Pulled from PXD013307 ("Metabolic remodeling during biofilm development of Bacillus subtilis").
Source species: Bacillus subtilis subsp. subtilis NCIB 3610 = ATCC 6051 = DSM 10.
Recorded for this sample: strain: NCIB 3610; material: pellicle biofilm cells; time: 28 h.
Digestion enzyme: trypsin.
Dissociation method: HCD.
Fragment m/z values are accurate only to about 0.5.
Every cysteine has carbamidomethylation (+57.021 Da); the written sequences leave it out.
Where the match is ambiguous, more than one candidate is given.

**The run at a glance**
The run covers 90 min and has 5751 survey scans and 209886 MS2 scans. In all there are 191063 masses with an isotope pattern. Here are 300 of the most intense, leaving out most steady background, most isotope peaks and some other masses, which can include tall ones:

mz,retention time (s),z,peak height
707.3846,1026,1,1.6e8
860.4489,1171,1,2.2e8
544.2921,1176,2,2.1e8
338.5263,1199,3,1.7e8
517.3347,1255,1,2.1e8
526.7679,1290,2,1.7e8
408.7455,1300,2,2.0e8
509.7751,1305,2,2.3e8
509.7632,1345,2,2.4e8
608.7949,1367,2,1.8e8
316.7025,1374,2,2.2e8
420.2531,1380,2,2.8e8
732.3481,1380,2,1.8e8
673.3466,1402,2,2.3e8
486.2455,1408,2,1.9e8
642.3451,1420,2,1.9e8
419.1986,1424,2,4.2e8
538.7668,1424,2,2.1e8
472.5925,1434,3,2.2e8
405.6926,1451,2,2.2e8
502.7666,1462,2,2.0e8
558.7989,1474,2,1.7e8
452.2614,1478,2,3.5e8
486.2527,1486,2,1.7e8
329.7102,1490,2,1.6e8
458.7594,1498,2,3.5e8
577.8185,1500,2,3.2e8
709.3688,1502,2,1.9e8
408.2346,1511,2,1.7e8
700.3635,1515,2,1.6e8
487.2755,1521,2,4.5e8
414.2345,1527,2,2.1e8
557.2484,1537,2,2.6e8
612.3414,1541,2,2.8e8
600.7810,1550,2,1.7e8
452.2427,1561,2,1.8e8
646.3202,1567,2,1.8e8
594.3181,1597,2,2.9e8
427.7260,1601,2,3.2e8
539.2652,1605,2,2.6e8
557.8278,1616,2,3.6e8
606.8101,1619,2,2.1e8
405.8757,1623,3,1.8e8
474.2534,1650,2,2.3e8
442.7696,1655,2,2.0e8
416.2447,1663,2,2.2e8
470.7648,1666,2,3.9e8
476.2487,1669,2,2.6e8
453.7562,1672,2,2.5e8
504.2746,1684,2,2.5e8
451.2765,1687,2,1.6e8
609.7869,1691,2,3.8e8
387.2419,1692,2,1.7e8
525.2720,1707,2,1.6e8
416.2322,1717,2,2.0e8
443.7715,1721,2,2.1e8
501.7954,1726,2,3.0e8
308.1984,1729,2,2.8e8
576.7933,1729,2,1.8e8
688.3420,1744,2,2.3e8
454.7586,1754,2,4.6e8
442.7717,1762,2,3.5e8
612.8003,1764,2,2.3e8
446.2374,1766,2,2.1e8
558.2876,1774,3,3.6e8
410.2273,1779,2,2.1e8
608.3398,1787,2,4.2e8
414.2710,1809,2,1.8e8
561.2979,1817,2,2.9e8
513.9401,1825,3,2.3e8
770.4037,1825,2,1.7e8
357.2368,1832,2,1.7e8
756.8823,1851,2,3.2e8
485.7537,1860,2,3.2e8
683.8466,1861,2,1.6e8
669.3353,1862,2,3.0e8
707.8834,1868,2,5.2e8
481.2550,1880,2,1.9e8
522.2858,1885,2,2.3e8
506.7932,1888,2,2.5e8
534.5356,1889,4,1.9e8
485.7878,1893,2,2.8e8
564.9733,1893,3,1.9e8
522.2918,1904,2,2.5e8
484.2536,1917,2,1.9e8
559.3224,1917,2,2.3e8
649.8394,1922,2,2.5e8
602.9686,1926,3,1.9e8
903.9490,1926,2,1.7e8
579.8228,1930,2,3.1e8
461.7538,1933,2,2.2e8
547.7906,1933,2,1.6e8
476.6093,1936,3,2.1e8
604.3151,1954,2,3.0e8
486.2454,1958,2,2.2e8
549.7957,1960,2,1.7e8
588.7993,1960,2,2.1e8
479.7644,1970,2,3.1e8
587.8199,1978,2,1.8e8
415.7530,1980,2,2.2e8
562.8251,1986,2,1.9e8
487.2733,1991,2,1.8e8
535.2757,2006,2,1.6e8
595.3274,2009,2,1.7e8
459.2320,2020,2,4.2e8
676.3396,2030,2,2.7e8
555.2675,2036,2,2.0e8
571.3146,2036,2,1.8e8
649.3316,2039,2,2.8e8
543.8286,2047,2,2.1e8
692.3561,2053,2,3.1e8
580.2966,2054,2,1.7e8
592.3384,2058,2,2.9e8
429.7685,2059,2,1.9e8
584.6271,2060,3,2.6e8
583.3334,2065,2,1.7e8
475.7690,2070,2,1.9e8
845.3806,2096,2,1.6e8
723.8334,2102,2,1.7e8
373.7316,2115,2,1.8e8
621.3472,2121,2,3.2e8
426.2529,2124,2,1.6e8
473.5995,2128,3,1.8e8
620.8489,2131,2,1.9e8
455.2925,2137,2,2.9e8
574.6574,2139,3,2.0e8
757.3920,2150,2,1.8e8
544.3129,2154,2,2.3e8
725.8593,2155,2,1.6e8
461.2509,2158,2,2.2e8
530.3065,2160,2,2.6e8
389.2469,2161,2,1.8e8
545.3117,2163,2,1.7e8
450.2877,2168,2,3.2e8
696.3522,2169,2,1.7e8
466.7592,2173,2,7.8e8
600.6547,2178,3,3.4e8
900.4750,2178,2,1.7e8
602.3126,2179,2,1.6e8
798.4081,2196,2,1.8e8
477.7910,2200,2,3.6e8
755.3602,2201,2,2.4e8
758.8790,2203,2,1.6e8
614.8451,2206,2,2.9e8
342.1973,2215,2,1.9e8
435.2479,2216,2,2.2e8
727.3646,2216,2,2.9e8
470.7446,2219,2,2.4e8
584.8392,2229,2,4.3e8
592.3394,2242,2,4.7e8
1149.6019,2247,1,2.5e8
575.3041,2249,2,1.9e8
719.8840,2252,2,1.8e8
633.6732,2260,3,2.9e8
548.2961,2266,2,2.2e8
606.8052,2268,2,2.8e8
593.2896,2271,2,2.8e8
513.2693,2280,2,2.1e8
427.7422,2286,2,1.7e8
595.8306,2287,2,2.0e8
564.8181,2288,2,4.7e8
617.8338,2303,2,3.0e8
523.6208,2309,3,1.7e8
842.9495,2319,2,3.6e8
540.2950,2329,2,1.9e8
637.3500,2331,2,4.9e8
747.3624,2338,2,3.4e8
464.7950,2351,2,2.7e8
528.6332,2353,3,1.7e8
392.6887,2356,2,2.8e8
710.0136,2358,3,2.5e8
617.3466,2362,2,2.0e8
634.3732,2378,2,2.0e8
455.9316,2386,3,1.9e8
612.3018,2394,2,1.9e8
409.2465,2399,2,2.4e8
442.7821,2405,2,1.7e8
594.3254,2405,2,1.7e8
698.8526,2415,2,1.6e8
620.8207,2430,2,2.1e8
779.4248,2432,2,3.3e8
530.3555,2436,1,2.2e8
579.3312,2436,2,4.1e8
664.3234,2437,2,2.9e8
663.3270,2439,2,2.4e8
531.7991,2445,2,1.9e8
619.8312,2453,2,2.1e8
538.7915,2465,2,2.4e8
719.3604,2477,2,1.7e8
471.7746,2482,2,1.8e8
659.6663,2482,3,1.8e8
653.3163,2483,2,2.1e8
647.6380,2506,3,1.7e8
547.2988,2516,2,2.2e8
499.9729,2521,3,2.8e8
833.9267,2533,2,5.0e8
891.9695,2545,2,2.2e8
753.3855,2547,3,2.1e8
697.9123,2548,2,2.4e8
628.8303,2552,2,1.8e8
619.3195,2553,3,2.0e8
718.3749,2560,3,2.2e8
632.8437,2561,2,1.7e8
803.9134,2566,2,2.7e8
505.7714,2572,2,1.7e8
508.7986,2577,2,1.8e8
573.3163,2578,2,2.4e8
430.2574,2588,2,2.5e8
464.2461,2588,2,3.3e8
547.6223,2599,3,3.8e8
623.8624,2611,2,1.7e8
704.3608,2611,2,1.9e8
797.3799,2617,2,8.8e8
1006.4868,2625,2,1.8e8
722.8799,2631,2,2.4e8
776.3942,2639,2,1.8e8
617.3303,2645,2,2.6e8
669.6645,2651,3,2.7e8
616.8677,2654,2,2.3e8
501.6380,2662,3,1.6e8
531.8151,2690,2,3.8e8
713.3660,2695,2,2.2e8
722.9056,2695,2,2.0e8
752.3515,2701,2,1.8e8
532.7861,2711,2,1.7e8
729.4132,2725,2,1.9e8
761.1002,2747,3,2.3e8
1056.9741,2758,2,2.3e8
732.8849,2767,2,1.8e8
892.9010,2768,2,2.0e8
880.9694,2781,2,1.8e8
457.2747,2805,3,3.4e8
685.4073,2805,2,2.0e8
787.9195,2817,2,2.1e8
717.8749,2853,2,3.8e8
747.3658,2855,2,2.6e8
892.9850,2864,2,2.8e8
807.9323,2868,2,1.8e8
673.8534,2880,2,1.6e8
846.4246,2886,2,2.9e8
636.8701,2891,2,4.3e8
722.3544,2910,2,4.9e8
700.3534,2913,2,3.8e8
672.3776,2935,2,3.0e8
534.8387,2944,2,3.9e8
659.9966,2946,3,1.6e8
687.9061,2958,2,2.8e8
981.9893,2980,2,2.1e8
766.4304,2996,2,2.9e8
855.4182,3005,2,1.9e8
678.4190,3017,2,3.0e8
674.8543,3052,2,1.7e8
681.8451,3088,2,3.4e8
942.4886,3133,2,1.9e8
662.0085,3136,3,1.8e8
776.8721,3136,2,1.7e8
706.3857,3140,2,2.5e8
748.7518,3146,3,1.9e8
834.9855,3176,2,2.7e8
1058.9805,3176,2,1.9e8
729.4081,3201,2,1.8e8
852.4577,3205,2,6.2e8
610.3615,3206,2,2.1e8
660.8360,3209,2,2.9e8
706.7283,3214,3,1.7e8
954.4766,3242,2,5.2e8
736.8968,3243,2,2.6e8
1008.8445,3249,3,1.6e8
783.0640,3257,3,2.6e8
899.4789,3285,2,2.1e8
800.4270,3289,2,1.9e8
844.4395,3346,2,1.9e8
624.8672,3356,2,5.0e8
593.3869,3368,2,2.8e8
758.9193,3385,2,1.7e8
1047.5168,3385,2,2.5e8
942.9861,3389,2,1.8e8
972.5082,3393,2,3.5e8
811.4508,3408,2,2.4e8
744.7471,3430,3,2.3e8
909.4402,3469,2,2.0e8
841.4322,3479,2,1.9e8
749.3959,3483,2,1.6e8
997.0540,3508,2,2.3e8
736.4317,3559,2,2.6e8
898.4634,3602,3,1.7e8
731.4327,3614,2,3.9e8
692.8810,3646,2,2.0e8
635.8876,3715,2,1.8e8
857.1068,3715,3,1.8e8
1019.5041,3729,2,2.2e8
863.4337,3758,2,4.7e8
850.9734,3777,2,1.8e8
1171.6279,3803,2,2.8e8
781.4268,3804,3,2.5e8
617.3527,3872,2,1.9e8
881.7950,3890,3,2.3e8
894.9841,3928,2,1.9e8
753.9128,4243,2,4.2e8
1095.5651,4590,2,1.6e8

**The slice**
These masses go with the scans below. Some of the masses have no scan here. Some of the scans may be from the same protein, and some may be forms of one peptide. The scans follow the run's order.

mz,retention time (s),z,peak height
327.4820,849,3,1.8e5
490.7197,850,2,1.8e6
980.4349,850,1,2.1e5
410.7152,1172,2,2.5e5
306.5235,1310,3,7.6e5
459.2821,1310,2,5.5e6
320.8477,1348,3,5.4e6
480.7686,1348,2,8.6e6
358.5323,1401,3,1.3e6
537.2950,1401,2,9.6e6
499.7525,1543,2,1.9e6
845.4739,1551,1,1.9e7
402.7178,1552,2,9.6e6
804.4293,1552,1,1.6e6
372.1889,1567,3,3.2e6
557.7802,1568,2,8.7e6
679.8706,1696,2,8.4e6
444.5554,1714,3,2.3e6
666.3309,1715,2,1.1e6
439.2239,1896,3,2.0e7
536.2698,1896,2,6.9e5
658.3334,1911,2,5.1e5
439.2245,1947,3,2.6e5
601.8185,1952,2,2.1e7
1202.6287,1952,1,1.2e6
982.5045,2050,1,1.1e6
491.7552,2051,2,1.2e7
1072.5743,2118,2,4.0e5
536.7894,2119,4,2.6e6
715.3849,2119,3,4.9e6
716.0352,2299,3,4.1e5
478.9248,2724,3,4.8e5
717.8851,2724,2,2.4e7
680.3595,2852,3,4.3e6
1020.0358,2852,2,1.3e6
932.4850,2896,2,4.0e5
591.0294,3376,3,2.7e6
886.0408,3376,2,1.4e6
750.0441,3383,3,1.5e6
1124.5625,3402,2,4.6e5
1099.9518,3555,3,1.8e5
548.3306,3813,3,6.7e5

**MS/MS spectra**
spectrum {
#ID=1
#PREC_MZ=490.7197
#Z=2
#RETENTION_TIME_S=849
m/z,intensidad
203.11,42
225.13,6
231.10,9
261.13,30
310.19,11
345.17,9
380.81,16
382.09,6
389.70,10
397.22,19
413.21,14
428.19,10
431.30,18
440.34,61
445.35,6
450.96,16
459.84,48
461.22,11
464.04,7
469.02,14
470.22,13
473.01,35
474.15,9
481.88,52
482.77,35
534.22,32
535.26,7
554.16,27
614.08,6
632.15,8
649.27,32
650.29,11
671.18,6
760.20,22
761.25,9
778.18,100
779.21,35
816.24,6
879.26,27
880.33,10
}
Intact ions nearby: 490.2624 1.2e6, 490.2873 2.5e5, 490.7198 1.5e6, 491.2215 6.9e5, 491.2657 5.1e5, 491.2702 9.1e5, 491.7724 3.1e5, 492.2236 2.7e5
Peak annotations: 310.19 y2, 397.22 y3, 534.22 y4, 649.27 y5, 778.18 y6, 389.70 y6++, 879.26 y7, 440.34 y7++, 203.11 b2, 671.18 b6, 632.15 y5-NH3, 380.81 y6-H2O++, 431.30 y7-H2O++, 816.24 b7-H2O, 481.88 precursor-H2O++, 535.26 y4 isotope, 650.29 y5 isotope, 779.21 y6 isotope, 880.33 y7 isotope
Possible peptides:
#1 TTEDHSYK - 99%
Protein: HTH-type transcriptional regulator TnrA (tnrA, Q45666)

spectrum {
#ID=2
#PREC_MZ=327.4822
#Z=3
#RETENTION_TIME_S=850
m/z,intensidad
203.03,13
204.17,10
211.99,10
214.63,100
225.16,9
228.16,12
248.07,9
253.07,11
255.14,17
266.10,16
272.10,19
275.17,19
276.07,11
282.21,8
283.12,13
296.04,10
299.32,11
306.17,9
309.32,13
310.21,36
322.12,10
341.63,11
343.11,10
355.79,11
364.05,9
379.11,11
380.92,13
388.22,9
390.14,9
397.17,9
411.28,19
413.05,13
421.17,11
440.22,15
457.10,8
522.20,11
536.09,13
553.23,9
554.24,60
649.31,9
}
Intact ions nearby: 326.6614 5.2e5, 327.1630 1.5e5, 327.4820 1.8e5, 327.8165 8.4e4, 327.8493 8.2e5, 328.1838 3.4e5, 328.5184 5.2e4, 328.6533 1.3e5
The same neutral mass as scan 1, in a different charge state and at about the same time. Shared peaks include that scan's b2, y2, y3, y5 and y7++.
Peak annotations: 310.21 y2, 397.17 y3, 649.31 y5, 440.22 y7++, 203.03 b2
Possible peptides:
#1 TTEDHSYK - 98%
Protein: HTH-type transcriptional regulator TnrA (tnrA, Q45666)

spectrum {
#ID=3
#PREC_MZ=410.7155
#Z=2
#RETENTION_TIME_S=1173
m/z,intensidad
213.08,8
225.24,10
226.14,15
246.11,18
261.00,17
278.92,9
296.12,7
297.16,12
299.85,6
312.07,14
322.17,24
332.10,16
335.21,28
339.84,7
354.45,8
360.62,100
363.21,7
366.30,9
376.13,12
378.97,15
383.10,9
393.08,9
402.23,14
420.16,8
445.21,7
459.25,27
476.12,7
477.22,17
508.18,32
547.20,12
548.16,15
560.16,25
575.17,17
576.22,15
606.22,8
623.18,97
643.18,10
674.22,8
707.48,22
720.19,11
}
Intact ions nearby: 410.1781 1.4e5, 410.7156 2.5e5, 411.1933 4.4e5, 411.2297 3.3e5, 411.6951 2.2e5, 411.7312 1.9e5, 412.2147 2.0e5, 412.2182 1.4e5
Peak annotations: 332.10 y3, 445.21 y4, 376.13 b3, 674.22 b6, 261.00 b2 or y2, 560.16 y5 or b5
Possible peptides:
#1 LM[Oxidation]DIANK - 90%
Protein: HTH-type transcriptional regulator TnrA (tnrA, Q45666)

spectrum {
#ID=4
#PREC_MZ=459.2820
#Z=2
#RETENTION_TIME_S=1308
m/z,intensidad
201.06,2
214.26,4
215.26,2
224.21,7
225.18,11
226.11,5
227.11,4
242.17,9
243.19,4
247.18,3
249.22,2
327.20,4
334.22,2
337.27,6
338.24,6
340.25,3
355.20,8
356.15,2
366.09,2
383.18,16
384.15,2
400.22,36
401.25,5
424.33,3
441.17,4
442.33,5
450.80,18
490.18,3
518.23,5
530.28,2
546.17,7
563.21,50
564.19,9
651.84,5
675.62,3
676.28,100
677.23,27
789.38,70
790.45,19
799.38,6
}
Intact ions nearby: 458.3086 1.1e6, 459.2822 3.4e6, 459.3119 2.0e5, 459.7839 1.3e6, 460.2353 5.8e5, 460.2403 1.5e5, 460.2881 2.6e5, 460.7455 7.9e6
Peak annotations: 400.22 y3, 563.21 y4, 676.28 y5, 789.38 y6, 242.17 b2, 355.20 b3, 518.23 b4, 383.18 y3-NH3, 546.17 y4-NH3, 224.21 b2-H2O, 225.18 b2-NH3, 337.27 b3-H2O, 214.26 a2, 327.20 a3, 356.15 b3 isotope, 384.15 y3-NH3 isotope, 401.25 y3 isotope, 564.19 y4 isotope, 677.23 y5 isotope, 790.45 y6 isotope
Possible peptides:
#1 KLIYPQR - 99%
Protein: HTH-type transcriptional regulator TnrA (tnrA, Q45666)

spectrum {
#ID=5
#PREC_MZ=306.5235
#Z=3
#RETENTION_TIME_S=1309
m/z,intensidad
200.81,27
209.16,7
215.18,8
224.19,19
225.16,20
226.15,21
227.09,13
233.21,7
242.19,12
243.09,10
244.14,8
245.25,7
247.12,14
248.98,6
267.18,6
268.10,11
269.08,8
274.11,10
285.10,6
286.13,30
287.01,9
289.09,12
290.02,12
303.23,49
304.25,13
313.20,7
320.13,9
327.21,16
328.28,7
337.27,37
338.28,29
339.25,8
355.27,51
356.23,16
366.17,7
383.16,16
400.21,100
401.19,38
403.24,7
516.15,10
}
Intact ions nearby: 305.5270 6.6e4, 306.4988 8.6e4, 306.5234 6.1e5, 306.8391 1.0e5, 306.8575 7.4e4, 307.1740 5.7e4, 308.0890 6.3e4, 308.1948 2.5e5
Same neutral mass as scan 4, in a different charge state and at about the same time. Recurring here: scan 4's b2, b3 and y3.
Peak annotations: 303.23 y2, 400.21 y3, 200.81 y3++, 242.19 b2, 355.27 b3, 285.10 y2-H2O, 286.13 y2-NH3, 383.16 y3-NH3, 224.19 b2-H2O, 225.16 b2-NH3, 337.27 b3-H2O, 327.21 a3, 356.23 b3 isotope, 401.19 y3 isotope
Possible peptides:
#1 KLIYPQR - 90%
Protein: HTH-type transcriptional regulator TnrA (tnrA, Q45666)

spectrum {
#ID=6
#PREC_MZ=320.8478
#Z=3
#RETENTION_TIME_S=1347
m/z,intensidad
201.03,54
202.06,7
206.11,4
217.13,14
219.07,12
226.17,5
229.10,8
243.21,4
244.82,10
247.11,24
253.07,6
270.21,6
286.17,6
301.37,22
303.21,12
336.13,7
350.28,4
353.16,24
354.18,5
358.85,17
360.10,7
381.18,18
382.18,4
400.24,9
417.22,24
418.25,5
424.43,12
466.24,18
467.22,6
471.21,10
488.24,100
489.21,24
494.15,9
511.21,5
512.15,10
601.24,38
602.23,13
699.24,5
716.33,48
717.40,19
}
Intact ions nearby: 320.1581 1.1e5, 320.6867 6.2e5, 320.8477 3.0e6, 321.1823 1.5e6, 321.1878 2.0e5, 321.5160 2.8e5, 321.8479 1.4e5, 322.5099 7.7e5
Peak annotations: 303.21 y2, 417.22 y3, 488.24 y4, 244.82 y4++, 601.24 y5, 301.37 y5++, 201.03 y5+++, 716.33 y6, 358.85 y6++, 424.43 y7++, 286.17 y2-NH3, 400.24 y3-NH3, 471.21 y4-NH3, 217.13 a2, 418.25 y3 isotope, 489.21 y4 isotope, 602.23 y5 isotope, 717.40 y6 isotope
Possible peptides:
#1 LMDIANKR - 99%
Protein: HTH-type transcriptional regulator TnrA (tnrA, Q45666)

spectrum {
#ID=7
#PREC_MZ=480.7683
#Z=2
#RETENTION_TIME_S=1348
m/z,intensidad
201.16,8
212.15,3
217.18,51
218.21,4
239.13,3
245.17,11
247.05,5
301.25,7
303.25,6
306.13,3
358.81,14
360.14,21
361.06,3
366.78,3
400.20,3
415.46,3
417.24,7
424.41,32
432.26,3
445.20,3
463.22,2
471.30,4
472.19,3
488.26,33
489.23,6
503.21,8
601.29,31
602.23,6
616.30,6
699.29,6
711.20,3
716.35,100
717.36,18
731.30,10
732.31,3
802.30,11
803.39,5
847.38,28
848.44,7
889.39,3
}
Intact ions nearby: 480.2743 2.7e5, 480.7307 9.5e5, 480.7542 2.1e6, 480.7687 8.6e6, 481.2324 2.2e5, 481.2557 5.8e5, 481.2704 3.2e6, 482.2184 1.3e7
Same neutral mass as scan 6, at another charge and at about the same time. Shared peaks include that scan's y2, y3, y4, y5, y5++, y6, y6++ and y7++.
Peak annotations: 303.25 y2, 417.24 y3, 488.26 y4, 601.29 y5, 301.25 y5++, 716.35 y6, 358.81 y6++, 847.38 y7, 424.41 y7++, 245.17 b2, 360.14 b3, 400.20 y3-NH3, 471.30 y4-NH3, 699.29 y6-NH3, 217.18 a2, 445.20 a4, 361.06 b3 isotope, 489.23 y4 isotope, 602.23 y5 isotope, 717.36 y6 isotope, 848.44 y7 isotope
Possible peptides:
#1 LMDIANKR - 99%
Protein: HTH-type transcriptional regulator TnrA (tnrA, Q45666)

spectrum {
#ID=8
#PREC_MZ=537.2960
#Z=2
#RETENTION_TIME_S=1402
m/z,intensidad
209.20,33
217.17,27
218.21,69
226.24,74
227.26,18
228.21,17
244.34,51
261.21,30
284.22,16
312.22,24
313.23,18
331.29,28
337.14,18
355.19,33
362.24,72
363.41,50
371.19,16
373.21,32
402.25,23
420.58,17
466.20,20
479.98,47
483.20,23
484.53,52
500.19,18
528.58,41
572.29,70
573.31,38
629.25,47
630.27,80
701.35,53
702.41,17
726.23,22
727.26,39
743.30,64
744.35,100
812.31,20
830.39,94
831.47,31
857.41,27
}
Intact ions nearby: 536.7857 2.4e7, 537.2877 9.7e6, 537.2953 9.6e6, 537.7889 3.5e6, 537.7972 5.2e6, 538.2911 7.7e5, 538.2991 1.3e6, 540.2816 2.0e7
Peak annotations: 218.21 y2, 331.29 y3, 402.25 y4, 572.29 y6, 701.35 y7, 830.39 y8, 479.98 y9++, 244.34 b2, 373.21 b3, 743.30 b7, 355.19 b3-H2O, 726.23 b7-NH3, 528.58 precursor-H2O++, 702.41 y7 isotope, 831.47 y8 isotope
Possible peptides:
#1 DKEEGLAIAK - 99%
Protein: Carbamoyl phosphate synthase pyrimidine-specific large chain (pyrAB, P25994)

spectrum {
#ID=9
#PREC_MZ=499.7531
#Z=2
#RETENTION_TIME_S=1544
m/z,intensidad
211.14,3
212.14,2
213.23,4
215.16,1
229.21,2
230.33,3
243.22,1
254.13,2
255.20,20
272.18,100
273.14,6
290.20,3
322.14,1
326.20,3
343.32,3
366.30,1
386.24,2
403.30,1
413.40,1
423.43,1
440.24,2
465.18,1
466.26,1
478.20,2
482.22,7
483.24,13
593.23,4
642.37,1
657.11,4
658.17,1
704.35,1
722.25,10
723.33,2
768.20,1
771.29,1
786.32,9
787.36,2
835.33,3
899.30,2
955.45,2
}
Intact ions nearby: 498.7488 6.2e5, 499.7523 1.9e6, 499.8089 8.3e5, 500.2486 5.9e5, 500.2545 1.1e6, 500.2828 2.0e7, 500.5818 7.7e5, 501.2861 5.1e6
Peak annotations: 657.11 y5, 786.32 y6, 899.30 y7, 213.23 b2, 658.17 y5 isotope, 787.36 y6 isotope
Possible peptides:
#1 VLESM[Oxidation]TFR - 90%
Protein: Carbamoyl phosphate synthase pyrimidine-specific large chain (pyrAB, P25994)

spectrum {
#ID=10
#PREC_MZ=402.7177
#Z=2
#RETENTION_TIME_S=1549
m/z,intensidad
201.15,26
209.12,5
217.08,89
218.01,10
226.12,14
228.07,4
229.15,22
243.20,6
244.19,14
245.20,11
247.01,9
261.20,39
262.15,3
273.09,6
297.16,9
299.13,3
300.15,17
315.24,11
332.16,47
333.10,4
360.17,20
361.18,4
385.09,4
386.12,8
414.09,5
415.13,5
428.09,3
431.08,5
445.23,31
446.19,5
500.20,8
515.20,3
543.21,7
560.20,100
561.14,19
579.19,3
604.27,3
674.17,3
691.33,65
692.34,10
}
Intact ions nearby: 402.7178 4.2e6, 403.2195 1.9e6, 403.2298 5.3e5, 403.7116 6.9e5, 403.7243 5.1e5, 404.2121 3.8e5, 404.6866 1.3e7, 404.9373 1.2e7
Compared with scan 6, this peptide measures about 156.10 Da lighter. Shifted by that mass: scan 6's y3 to 261.20 (y2 here), y5 to 445.23 (y4 here), y6 to 560.20 (y5 here).
Peak annotations: 261.20 y2, 445.23 y4, 560.20 y5, 691.33 y6, 360.17 b3, 243.20 y2-H2O, 244.19 y2-NH3, 315.24 y3-NH3, 543.21 y5-NH3, 217.08 a2, 332.16 y3 or a3, 361.18 b3 isotope, 446.19 y4 isotope, 561.14 y5 isotope, 692.34 y6 isotope
Possible peptides:
#1 LMDIANK - 99%
Protein: HTH-type transcriptional regulator TnrA (tnrA, Q45666)

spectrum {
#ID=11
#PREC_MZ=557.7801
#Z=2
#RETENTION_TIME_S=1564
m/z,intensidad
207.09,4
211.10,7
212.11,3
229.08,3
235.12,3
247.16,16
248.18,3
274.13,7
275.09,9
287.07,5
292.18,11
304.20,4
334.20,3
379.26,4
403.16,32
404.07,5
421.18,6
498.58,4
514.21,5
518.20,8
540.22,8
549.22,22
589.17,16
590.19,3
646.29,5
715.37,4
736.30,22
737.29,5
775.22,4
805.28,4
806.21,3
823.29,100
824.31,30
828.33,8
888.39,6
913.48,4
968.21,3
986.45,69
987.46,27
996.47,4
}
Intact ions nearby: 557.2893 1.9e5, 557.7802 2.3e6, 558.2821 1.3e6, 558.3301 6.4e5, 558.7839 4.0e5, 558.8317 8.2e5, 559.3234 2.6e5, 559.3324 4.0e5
Peak annotations: 304.20 y2, 403.16 y3, 518.20 y4, 589.17 y5, 736.30 y6, 823.29 y7, 986.45 y8, 292.18 b2, 379.26 b3, 287.07 y2-NH3, 805.28 y7-H2O, 274.13 b2-H2O, 275.09 b2-NH3, 404.07 y3 isotope, 590.19 y5 isotope, 737.29 y6 isotope, 824.31 y7 isotope, 987.46 y8 isotope
Possible peptides:
#1 KYSFADVER - 99%
Protein: HTH-type transcriptional regulator TnrA (tnrA, Q45666)

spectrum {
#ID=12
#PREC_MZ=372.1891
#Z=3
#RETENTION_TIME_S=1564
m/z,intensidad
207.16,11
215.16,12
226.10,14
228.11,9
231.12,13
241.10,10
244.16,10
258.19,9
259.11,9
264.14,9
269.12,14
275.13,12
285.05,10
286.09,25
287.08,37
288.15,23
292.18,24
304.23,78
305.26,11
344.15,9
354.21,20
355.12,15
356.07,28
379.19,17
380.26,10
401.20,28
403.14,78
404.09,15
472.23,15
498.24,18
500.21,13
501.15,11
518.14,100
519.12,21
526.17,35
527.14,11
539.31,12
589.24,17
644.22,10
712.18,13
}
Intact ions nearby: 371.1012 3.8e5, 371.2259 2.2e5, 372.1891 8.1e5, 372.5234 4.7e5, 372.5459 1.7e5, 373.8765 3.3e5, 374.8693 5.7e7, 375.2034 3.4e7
The same neutral mass as scan 11, in a different charge state and at about the same time. The peaks in common include that scan's b2, b3, y2, y3, y4 and y5.
Peak annotations: 304.23 y2, 403.14 y3, 518.14 y4, 589.24 y5, 292.18 b2, 379.19 b3, 526.17 b4, 712.18 b6, 275.13 b2-NH3, 286.09 y2-H2O or y5-H2O++, 404.09 y3 isotope, 519.12 y4 isotope, 527.14 b4 isotope
Possible peptides:
#1 KYSFADVER - 99%
Protein: HTH-type transcriptional regulator TnrA (tnrA, Q45666)

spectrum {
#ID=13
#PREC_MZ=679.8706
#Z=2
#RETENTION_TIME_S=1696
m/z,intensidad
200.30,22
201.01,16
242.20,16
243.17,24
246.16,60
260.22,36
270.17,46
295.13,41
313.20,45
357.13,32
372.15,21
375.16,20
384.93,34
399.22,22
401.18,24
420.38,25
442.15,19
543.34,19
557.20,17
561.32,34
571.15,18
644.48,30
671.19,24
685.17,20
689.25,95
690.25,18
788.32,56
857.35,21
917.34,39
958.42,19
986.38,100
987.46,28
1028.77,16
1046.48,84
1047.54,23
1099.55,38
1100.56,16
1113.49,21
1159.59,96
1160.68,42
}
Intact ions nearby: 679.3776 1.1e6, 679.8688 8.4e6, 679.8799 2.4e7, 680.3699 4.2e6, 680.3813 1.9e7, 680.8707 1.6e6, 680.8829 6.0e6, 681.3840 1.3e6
Peak annotations: 260.22 y2, 958.42 y9, 401.18 b3, 557.20 b5, 685.17 b6, 857.35 b8, 986.38 b9, 1099.55 b10, 242.20 y2-H2O, 243.17 y2-NH3, 671.19 precursor-H2O++, 987.46 b9 isotope, 1100.56 b10 isotope
Possible peptides:
#1 REDGVQTAEILK - 65%
Protein: HTH-type transcriptional regulator TnrA (tnrA, Q45666), if the peptide is right

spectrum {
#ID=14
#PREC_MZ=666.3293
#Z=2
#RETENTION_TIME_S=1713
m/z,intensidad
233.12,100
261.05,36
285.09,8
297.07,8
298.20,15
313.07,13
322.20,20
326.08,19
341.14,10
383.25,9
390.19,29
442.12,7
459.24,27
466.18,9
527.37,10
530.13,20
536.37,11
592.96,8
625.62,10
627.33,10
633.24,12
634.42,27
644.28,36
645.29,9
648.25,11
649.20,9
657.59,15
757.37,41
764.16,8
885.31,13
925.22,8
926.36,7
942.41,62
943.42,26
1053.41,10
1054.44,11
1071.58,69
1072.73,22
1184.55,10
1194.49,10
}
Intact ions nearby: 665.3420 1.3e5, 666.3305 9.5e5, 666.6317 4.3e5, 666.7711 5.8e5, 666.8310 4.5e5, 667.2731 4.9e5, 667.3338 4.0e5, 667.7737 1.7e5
Peak annotations: 322.20 y2, 459.24 y3, 530.13 y4, 644.28 y5, 757.37 y6, 885.31 y7, 942.41 y8, 1071.58 y9, 536.37 y9++, 1184.55 y10, 592.96 y10++, 261.05 b2, 390.19 b3, 442.12 y3-NH3, 627.33 y5-NH3, 1053.41 y9-H2O, 1054.44 y9-NH3, 527.37 y9-H2O++, 233.12 a2, 657.59 precursor-H2O++, 645.29 y5 isotope, 943.42 y8 isotope, 1072.73 y9 isotope
Possible peptides:
#1 M[Oxidation]LEGQLNAHFR - 99%
Protein: HTH-type transcriptional regulator TnrA (tnrA, Q45666)

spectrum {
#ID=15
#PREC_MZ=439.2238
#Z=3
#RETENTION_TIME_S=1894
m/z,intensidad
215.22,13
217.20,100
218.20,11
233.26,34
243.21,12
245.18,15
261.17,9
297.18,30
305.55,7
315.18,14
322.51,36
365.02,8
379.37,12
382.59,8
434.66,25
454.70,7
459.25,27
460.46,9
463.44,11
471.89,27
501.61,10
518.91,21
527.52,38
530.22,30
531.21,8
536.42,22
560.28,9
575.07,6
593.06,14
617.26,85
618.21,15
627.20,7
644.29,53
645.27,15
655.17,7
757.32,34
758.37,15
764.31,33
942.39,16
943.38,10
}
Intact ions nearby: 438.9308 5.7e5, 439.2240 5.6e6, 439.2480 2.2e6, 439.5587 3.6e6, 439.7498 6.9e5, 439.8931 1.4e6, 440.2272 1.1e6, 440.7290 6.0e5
Relative to scan 14, the neutral mass is about 15.99 Da lighter. The peaks in common include scan 14's y3, y4, y5, y6, y8, y9++ and y10++. Moved by the same mass: that scan's b2 to 245.18.
Peak annotations: 459.25 y3, 530.22 y4, 644.29 y5, 322.51 y5++, 757.32 y6, 379.37 y6++, 942.39 y8, 471.89 y8++, 315.18 y8+++, 536.42 y9++, 593.06 y10++, 245.18 b2, 627.20 y5-NH3, 655.17 b6-NH3, 217.20 a2, 531.21 y4 isotope, 645.27 y5 isotope, 758.37 y6 isotope, 943.38 y8 isotope
Possible peptides:
#1 MLEGQLNAHFR - 99%
Protein: HTH-type transcriptional regulator TnrA (tnrA, Q45666)

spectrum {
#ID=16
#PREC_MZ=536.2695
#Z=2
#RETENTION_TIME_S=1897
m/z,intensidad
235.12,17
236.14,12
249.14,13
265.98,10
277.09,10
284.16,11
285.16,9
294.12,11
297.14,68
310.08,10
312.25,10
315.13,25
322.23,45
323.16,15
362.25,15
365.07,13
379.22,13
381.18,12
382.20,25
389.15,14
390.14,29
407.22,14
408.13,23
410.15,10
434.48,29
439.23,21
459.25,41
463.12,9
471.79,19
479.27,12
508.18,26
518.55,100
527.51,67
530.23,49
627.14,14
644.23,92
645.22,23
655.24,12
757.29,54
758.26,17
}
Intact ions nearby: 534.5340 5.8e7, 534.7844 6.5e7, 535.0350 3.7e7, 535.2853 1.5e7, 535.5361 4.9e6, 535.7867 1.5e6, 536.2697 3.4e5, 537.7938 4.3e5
Compared with scan 15, this peptide measures about 244.13 Da lighter. The two peak together, so the shorter may have broken off the longer in the ion source. Recurring here: scan 15's y3, y4, y5, y6, y6++ and y8++.
Peak annotations: 322.23 y2, 459.25 y3, 530.23 y4, 644.23 y5, 757.29 y6, 379.22 y6++, 471.79 y8++, 315.13 b3, 297.14 b3-H2O, 410.15 b4-H2O, 527.51 precursor-H2O++, 645.22 y5 isotope, 758.26 y6 isotope
Possible peptides:
#1 EGQLNAHFR - 99%
Protein: HTH-type transcriptional regulator TnrA (tnrA, Q45666)

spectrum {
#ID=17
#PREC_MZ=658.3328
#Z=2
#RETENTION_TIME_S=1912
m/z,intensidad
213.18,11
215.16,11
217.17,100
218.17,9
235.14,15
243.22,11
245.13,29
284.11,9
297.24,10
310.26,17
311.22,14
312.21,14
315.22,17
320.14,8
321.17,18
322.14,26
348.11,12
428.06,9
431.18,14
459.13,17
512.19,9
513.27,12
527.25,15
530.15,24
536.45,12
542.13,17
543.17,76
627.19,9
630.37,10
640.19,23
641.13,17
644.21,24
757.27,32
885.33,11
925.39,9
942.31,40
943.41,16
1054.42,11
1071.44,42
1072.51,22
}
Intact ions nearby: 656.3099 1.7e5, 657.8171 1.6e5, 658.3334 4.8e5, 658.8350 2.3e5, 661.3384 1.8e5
The same neutral mass as scan 15, at another charge and at about the same time. Shared peaks include that scan's b2, y3, y4, y5, y6, y8 and y9++.
Peak annotations: 322.14 y2, 459.13 y3, 530.15 y4, 644.21 y5, 757.27 y6, 885.33 y7, 942.31 y8, 1071.44 y9, 536.45 y9++, 245.13 b2, 431.18 b4, 512.19 y4-H2O, 627.19 y5-NH3, 925.39 y8-NH3, 1054.42 y9-NH3, 542.13 b5-NH3, 217.17 a2, 943.41 y8 isotope, 1072.51 y9 isotope
Possible peptides:
#1 MLEGQLNAHFR - 99%
Protein: HTH-type transcriptional regulator TnrA (tnrA, Q45666)

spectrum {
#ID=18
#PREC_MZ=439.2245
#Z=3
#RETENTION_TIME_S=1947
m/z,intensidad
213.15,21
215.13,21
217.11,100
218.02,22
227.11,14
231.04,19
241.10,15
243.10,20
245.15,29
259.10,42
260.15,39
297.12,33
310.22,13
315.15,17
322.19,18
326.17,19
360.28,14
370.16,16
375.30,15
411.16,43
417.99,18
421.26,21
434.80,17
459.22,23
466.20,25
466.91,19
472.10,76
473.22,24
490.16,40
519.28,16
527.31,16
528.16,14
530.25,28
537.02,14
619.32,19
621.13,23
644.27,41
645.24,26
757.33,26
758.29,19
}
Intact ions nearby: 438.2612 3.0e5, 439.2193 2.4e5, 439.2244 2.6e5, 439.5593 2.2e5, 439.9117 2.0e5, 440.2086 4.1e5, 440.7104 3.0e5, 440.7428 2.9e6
Same neutral mass as scan 17, at another charge. Recurring here: scan 17's b2, y2, y3, y4, y5 and y6.
Peak annotations: 322.19 y2, 459.22 y3, 530.25 y4, 644.27 y5, 757.33 y6, 472.10 y8++, 245.15 b2, 227.11 b2-H2O, 217.11 a2
Possible peptides:
#1 MLEGQLNAHFR - 99%
Protein: HTH-type transcriptional regulator TnrA (tnrA, Q45666)

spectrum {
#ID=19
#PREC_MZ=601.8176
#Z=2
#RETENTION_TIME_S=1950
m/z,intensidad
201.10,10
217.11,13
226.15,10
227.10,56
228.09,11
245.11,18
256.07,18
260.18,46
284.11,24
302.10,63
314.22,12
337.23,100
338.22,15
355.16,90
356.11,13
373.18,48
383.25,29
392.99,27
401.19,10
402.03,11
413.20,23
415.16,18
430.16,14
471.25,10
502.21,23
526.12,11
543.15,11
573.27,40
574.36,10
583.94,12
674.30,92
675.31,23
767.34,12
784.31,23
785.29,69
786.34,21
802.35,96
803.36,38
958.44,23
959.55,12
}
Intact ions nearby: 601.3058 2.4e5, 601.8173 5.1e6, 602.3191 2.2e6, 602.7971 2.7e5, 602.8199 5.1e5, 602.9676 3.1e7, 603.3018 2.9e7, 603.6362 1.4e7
Peak annotations: 260.18 y2, 373.18 y3, 502.21 y4, 573.27 y5, 674.30 y6, 802.35 y7, 958.44 y9, 245.11 b2, 302.10 b3, 401.19 b4, 355.16 y3-H2O, 284.11 b3-H2O, 217.11 a2, 356.11 y3-H2O isotope, 574.36 y5 isotope, 675.31 y6 isotope, 803.36 y7 isotope, 959.55 y9 isotope
Possible peptides:
#1 EDGVQTAEILK - 99%
Protein: HTH-type transcriptional regulator TnrA (tnrA, Q45666)

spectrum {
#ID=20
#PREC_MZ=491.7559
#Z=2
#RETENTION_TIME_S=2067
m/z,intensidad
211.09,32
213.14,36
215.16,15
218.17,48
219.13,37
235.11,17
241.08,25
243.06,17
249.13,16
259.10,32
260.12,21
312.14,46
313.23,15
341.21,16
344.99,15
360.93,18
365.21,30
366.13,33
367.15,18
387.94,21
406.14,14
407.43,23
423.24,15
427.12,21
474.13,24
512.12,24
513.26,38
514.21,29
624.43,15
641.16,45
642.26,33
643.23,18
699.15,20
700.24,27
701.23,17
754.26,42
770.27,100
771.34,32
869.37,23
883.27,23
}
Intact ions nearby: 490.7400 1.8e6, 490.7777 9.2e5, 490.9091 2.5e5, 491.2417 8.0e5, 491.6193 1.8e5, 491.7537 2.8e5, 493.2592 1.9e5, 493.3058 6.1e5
Compared with scan 9, the neutral mass is about 15.99 Da lighter. The peaks in common include that scan's b2. Moved by the same mass: scan 9's y5 to 641.16, y6 to 770.27, y7 to 883.27.
Peak annotations: 423.24 y3, 641.16 y5, 770.27 y6, 883.27 y7, 213.14 b2, 406.14 y3-NH3, 771.34 y6 isotope
Possible peptides:
#1 VLESMTFR - 98%
Protein: Carbamoyl phosphate synthase pyrimidine-specific large chain (pyrAB, P25994)

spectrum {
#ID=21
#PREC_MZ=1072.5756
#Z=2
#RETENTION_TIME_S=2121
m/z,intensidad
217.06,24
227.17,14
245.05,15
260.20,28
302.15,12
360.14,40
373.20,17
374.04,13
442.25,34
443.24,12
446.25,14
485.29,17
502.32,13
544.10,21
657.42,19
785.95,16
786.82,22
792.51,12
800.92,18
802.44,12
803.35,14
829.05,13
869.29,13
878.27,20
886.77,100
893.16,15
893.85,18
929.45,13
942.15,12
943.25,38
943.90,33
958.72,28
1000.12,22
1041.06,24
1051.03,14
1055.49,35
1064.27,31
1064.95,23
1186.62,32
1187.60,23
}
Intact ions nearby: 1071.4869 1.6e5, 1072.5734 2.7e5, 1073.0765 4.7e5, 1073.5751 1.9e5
Relative to scan 19, the neutral mass is about 941.52 Da heavier. Shared peaks include scan 19's y2, y3, y4, y7 and y9. Shifted by that mass: that scan's b2 to 1186.62 (b10 here).
Peak annotations: 260.20 y2, 373.20 y3, 502.32 y4, 802.44 y7, 958.72 y9, 800.92 y14++, 893.16 y16++, 245.05 b2, 360.14 b3, 544.10 b5, 1186.62 b10, 886.77 b16++, 943.25 b17++, 485.29 y4-NH3, 657.42 y6-NH3, 227.17 b2-H2O, 217.06 a2, 1187.60 b10 isotope
Possible peptides:
#1 LMDIANKREDGVQTAEILK - 99%
Protein: HTH-type transcriptional regulator TnrA (tnrA, Q45666)

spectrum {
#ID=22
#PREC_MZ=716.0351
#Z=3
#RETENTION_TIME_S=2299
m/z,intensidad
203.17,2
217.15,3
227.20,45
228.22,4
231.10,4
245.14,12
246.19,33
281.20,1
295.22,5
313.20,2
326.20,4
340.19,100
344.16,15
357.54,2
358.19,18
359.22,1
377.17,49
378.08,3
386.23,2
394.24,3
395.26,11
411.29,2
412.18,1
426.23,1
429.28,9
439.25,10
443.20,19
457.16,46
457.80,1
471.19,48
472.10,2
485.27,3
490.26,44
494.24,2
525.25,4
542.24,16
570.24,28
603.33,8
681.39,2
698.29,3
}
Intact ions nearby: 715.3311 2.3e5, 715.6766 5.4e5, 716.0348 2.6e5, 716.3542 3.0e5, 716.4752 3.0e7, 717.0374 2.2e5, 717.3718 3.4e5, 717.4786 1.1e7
Peak annotations: nothing assigned
Possible peptides: no peptide assigned

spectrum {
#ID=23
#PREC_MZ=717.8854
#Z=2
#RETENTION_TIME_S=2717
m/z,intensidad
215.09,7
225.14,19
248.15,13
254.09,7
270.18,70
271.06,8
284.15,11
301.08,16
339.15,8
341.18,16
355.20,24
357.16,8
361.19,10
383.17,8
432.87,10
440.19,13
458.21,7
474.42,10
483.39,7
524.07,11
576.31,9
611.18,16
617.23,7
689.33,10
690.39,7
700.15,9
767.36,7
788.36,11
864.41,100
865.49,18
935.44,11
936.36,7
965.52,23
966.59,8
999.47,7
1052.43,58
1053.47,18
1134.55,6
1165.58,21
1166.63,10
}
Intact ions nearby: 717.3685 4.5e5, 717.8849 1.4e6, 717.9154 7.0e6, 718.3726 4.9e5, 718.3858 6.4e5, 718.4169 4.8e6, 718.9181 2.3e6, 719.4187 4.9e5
Peak annotations: 248.15 y2, 361.19 y3, 576.31 y5, 689.33 y6, 788.36 y7, 935.44 y8, 1134.55 y10, 301.08 b3, 284.15 b3-NH3, 355.20 b4-NH3, 936.36 y8 isotope
Possible peptides:
#1 NGEAQFVINTLTK - 99%
Protein: Carbamoyl phosphate synthase pyrimidine-specific large chain (pyrAB, P25994)

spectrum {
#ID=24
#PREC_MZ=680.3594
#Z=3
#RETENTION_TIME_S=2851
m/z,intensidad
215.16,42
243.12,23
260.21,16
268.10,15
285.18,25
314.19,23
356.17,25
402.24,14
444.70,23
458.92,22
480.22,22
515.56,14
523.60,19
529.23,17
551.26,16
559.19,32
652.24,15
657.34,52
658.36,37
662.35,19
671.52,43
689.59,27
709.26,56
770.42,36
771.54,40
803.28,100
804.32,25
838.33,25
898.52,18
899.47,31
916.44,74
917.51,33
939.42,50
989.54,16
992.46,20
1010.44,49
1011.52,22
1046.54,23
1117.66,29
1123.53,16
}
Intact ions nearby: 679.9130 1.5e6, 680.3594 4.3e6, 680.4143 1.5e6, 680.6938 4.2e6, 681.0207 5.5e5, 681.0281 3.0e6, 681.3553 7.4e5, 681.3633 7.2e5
Peak annotations: 260.21 y2, 480.22 y4, 551.26 y5, 652.24 y6, 709.26 y7, 838.33 y8, 939.42 y9, 1010.44 y10, 1123.53 y11, 285.18 b2, 356.17 b3, 803.28 b7, 402.24 b7++, 916.44 b8, 458.92 b8++, 515.56 b9++, 243.12 y2-NH3, 992.46 y10-H2O, 771.54 b15-H2O++, 804.32 b7 isotope, 917.51 b8 isotope
Possible peptides:
#1 FHAIGYNILATEGTAGYLK - 99%
Protein: Carbamoyl phosphate synthase pyrimidine-specific large chain (pyrAB, P25994)

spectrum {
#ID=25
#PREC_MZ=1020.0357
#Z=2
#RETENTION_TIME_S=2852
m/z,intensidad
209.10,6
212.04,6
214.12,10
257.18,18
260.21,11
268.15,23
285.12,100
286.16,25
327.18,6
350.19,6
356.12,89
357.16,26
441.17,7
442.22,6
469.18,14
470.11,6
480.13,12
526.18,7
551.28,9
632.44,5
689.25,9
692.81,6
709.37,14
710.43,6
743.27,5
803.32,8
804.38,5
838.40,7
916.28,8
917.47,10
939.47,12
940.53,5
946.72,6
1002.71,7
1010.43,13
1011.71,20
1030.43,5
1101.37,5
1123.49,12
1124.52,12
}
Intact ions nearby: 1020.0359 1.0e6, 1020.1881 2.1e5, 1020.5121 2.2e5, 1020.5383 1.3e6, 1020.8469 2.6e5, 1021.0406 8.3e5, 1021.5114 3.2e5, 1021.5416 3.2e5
Same neutral mass as scan 24, in a different charge state and at about the same time. Recurring here: scan 24's y2, y4, y5, y7, y8, y9, y10 and y11.
Peak annotations: 260.21 y2, 480.13 y4, 551.28 y5, 709.37 y7, 838.40 y8, 939.47 y9, 1010.43 y10, 1123.49 y11, 285.12 b2, 356.12 b3, 469.18 b4, 526.18 b5, 689.25 b6, 803.32 b7, 916.28 b8, 257.18 a2, 441.17 a4, 357.16 b3 isotope, 470.11 b4 isotope, 710.43 y7 isotope, 804.38 b7 isotope, 940.53 y9 isotope
Possible peptides:
#1 FHAIGYNILATEGTAGYLK - 99%
Protein: Carbamoyl phosphate synthase pyrimidine-specific large chain (pyrAB, P25994)

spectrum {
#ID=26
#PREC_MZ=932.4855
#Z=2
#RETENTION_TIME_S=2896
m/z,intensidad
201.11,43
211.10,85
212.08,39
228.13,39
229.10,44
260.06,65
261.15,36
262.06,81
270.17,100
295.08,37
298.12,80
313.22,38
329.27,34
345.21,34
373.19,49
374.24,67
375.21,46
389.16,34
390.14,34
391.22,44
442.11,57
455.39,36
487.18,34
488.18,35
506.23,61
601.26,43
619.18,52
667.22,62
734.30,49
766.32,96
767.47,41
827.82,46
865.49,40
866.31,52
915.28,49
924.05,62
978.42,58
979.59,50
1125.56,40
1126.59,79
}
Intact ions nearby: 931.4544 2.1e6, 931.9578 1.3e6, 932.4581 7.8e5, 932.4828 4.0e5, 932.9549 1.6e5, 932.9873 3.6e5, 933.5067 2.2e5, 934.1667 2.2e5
Peak annotations: nothing assigned
Possible peptides: no peptide assigned

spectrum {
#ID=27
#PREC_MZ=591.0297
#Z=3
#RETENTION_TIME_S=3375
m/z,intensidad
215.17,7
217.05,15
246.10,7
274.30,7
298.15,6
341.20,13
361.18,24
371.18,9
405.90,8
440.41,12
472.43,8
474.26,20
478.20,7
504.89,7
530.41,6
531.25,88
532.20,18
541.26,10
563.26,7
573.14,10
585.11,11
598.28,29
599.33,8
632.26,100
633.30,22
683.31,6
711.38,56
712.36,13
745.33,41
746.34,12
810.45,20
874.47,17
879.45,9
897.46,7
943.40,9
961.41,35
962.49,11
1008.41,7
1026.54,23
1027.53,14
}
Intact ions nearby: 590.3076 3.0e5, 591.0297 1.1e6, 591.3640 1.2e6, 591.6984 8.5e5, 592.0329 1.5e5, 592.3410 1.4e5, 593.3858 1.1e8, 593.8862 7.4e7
Peak annotations: 274.30 y2, 361.18 y3, 474.26 y4, 531.25 y5, 632.26 y6, 745.33 y7, 874.47 y8, 961.41 y9, 341.20 b3, 541.26 b5, 598.28 b6, 711.38 b7, 810.45 b8, 405.90 b8++, 897.46 b9, 1026.54 b10, 943.40 y9-H2O, 879.45 b9-H2O, 440.41 b9-H2O++, 504.89 b10-H2O++, 683.31 a7, 585.11 precursor-H2O+++, 532.20 y5 isotope, 599.33 b6 isotope, 633.30 y6 isotope, 712.36 b7 isotope, 746.34 y7 isotope, 962.49 y9 isotope, 1027.53 b10 isotope
Possible peptides:
#1 KVISIGIVSELTGLSVR - 99%
Protein: HTH-type transcriptional regulator TnrA (tnrA, Q45666)

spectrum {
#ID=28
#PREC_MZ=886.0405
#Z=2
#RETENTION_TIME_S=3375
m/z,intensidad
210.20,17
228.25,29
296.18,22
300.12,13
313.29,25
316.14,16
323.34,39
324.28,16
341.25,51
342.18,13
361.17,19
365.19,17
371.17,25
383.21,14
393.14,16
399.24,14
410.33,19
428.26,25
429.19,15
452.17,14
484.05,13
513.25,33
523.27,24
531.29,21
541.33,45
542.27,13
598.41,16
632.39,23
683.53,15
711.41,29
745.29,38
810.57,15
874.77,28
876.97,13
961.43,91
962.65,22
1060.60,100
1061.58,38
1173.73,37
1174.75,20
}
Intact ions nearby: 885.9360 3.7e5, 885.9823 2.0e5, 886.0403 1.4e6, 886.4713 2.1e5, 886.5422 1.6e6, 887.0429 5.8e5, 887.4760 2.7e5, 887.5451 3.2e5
The same neutral mass as scan 27, at another charge and at about the same time. Recurring here: scan 27's b6, b7, b8, y3, y5, y6, y7 and y9.
Peak annotations: 361.17 y3, 531.29 y5, 632.39 y6, 745.29 y7, 961.43 y9, 1060.60 y10, 1173.73 y11, 228.25 b2, 341.25 b3, 428.26 b4, 541.33 b5, 598.41 b6, 711.41 b7, 810.57 b8, 210.20 b2-H2O, 323.34 b3-H2O, 410.33 b4-H2O, 523.27 b5-H2O, 313.29 a3, 683.53 a7, 513.25 y5-H2O or a5, 876.97 precursor-H2O++, 542.27 b5 isotope, 1061.58 y10 isotope, 1174.75 y11 isotope
Possible peptides:
#1 KVISIGIVSELTGLSVR - 99%
Protein: HTH-type transcriptional regulator TnrA (tnrA, Q45666)

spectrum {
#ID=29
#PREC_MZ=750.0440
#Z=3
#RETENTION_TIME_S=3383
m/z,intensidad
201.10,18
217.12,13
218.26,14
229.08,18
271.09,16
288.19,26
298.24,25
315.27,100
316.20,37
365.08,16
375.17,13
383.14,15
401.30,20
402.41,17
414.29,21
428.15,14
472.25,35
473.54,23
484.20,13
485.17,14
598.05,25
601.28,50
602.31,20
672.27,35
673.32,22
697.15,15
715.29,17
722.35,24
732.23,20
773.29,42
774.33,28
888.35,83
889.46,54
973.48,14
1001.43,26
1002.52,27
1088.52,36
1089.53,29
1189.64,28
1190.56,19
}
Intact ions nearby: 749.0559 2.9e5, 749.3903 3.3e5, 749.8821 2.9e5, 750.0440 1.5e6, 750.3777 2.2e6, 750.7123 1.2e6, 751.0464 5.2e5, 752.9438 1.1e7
Peak annotations: 288.19 y2, 401.30 y3, 201.10 y3++, 472.25 y4, 601.28 y5, 672.27 y6, 773.29 y7, 888.35 y8, 1001.43 y9, 1088.52 y10, 1189.64 y11, 732.23 y13++, 217.12 b2, 715.29 b7, 271.09 y2-NH3, 383.14 y3-H2O, 598.05 b6-H2O, 697.15 b7-H2O, 602.31 y5 isotope, 889.46 y8 isotope, 1089.53 y10 isotope, 1190.56 y11 isotope
Possible peptides:
#1 ESVENGVACLTSLDTAEAILR - 99%
Protein: Carbamoyl phosphate synthase pyrimidine-specific large chain (pyrAB, P25994)

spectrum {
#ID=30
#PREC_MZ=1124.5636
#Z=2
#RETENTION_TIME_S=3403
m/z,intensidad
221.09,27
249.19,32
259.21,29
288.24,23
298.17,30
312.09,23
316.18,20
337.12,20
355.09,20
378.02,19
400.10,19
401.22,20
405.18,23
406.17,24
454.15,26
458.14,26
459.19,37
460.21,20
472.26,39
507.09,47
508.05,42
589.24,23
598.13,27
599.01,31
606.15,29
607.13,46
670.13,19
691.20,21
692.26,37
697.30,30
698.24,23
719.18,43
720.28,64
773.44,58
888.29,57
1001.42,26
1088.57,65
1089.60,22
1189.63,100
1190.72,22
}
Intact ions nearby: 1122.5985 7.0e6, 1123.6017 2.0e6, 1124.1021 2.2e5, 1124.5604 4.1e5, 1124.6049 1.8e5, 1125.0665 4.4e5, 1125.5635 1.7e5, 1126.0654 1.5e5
Same neutral mass as scan 29, at another charge and at about the same time. Shared peaks include that scan's y2, y3, y4, y7, y8, y9, y10 and y11.
Peak annotations: 288.24 y2, 401.22 y3, 472.26 y4, 773.44 y7, 888.29 y8, 1001.42 y9, 1088.57 y10, 1189.63 y11, 316.18 b3, 298.17 b3-H2O, 598.13 b6-H2O, 697.30 b7-H2O, 1089.60 y10 isotope, 1190.72 y11 isotope
Possible peptides:
#1 ESVENGVACLTSLDTAEAILR - 90%
Protein: Carbamoyl phosphate synthase pyrimidine-specific large chain (pyrAB, P25994)

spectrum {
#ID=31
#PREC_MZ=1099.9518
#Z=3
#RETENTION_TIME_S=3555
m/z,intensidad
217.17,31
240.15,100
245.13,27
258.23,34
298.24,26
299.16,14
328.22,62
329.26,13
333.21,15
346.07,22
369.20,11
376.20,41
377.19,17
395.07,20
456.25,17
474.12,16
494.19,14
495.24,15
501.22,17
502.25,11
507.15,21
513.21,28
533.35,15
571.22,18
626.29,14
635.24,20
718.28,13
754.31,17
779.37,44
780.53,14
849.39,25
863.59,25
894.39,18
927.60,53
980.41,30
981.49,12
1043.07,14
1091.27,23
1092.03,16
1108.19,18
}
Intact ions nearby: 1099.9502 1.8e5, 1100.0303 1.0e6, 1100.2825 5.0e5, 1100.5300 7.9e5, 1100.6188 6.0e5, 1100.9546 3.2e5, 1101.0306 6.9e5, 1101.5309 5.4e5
Peak annotations: 258.23 y5++, 298.24 b3, 369.20 b4, 456.25 b5, 513.21 b6, 626.29 b7, 754.31 b8, 495.24 b6-H2O, 849.39 b9-H2O
Possible peptides:
#1 ALIASGIQIPNYGSVLLTVADKDKEEGLAIAK - 60%
Protein: Carbamoyl phosphate synthase pyrimidine-specific large chain (pyrAB, P25994), if the peptide is right

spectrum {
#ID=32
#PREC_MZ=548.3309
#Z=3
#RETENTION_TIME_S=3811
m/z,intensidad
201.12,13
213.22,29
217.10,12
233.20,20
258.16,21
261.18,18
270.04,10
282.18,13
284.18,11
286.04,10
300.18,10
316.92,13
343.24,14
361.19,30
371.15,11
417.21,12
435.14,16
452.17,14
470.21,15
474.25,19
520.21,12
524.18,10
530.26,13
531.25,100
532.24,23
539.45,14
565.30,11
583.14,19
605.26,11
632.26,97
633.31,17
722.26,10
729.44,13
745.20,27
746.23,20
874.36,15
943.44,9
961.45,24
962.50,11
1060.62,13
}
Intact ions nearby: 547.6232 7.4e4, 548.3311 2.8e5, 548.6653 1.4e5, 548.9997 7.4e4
Compared with scan 28, this peptide measures about 128.10 Da lighter. Recurring here: scan 28's y3, y5, y6, y7, y9 and y10. Moved by the same mass: scan 28's b3 to 213.22 (b2 here), b4 to 300.18 (b3 here), b6 to 470.21 (b5 here), b7 to 583.14 (b6 here).
Peak annotations: 361.19 y3, 474.25 y4, 531.25 y5, 632.26 y6, 745.20 y7, 874.36 y8, 961.45 y9, 1060.62 y10, 213.22 b2, 300.18 b3, 470.21 b5, 583.14 b6, 282.18 b3-H2O, 452.17 b5-H2O, 565.30 b6-H2O, 532.24 y5 isotope, 633.31 y6 isotope, 962.50 y9 isotope
Possible peptides:
#1 VISIGIVSELTGLSVR - 99%
Protein: HTH-type transcriptional regulator TnrA (tnrA, Q45666)

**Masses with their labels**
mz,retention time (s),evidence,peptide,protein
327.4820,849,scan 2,TTEDHSYK,tnrA
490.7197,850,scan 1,TTEDHSYK,tnrA
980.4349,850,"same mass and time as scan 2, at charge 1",TTEDHSYK,tnrA
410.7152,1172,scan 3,LM[Oxidation]DIANK,tnrA
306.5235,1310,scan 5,KLIYPQR,tnrA
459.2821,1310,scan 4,KLIYPQR,tnrA
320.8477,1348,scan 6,LMDIANKR,tnrA
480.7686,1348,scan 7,LMDIANKR,tnrA
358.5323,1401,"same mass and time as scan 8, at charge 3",DKEEGLAIAK,pyrAB
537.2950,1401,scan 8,DKEEGLAIAK,pyrAB
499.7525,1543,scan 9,VLESM[Oxidation]TFR,pyrAB
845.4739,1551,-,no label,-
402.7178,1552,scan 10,LMDIANK,tnrA
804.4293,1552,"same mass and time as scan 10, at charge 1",LMDIANK,tnrA
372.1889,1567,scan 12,KYSFADVER,tnrA
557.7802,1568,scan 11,KYSFADVER,tnrA
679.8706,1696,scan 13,REDGVQTAEILK (uncertain),"tnrA, if the peptide is right"
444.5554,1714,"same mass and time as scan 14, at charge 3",M[Oxidation]LEGQLNAHFR,tnrA
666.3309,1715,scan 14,M[Oxidation]LEGQLNAHFR,tnrA
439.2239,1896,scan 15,MLEGQLNAHFR,tnrA
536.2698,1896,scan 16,EGQLNAHFR,tnrA
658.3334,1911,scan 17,MLEGQLNAHFR,tnrA
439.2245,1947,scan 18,MLEGQLNAHFR,tnrA
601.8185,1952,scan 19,EDGVQTAEILK,tnrA
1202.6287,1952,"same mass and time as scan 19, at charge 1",EDGVQTAEILK,tnrA
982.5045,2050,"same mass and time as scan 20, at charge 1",VLESMTFR,pyrAB
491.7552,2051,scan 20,VLESMTFR,pyrAB
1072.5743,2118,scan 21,LMDIANKREDGVQTAEILK,tnrA
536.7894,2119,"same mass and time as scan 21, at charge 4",LMDIANKREDGVQTAEILK,tnrA
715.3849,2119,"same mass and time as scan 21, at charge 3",LMDIANKREDGVQTAEILK,tnrA
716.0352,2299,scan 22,no label,-
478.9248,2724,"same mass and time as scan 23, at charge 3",NGEAQFVINTLTK,pyrAB
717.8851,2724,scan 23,NGEAQFVINTLTK,pyrAB
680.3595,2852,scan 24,FHAIGYNILATEGTAGYLK,pyrAB
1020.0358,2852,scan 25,FHAIGYNILATEGTAGYLK,pyrAB
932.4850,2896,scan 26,no label,-
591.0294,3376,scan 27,KVISIGIVSELTGLSVR,tnrA
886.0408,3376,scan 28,KVISIGIVSELTGLSVR,tnrA
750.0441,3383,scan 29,ESVENGVACLTSLDTAEAILR,pyrAB
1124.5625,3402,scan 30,ESVENGVACLTSLDTAEAILR,pyrAB
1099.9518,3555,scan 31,ALIASGIQIPNYGSVLLTVADKDKEEGLAIAK (uncertain),"pyrAB, if the peptide is right"
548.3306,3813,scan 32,VISIGIVSELTGLSVR,tnrA

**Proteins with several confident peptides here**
- Scans 1, 2, 3, 4, 5, 6, 7, 10, 11, 12, 14, 15, 16, 17, 18, 19, 21, 27, 28 and 32: 11 peptides of HTH-type transcriptional regulator TnrA (tnrA, Q45666). These scans cover residues 2-9, 12-28, 37-43, 50-77 and 96-106 of its 110 residues. Scan 13 may belong here too.
- Scans 8, 9, 20, 23, 24, 25, 29 and 30: 5 peptides of Carbamoyl phosphate synthase pyrimidine-specific large chain (pyrAB, P25994). These scans cover residues 946-955, 957-975, 1000-1012 and 1026-1054 of its 1071 residues. Scan 31 may belong here too.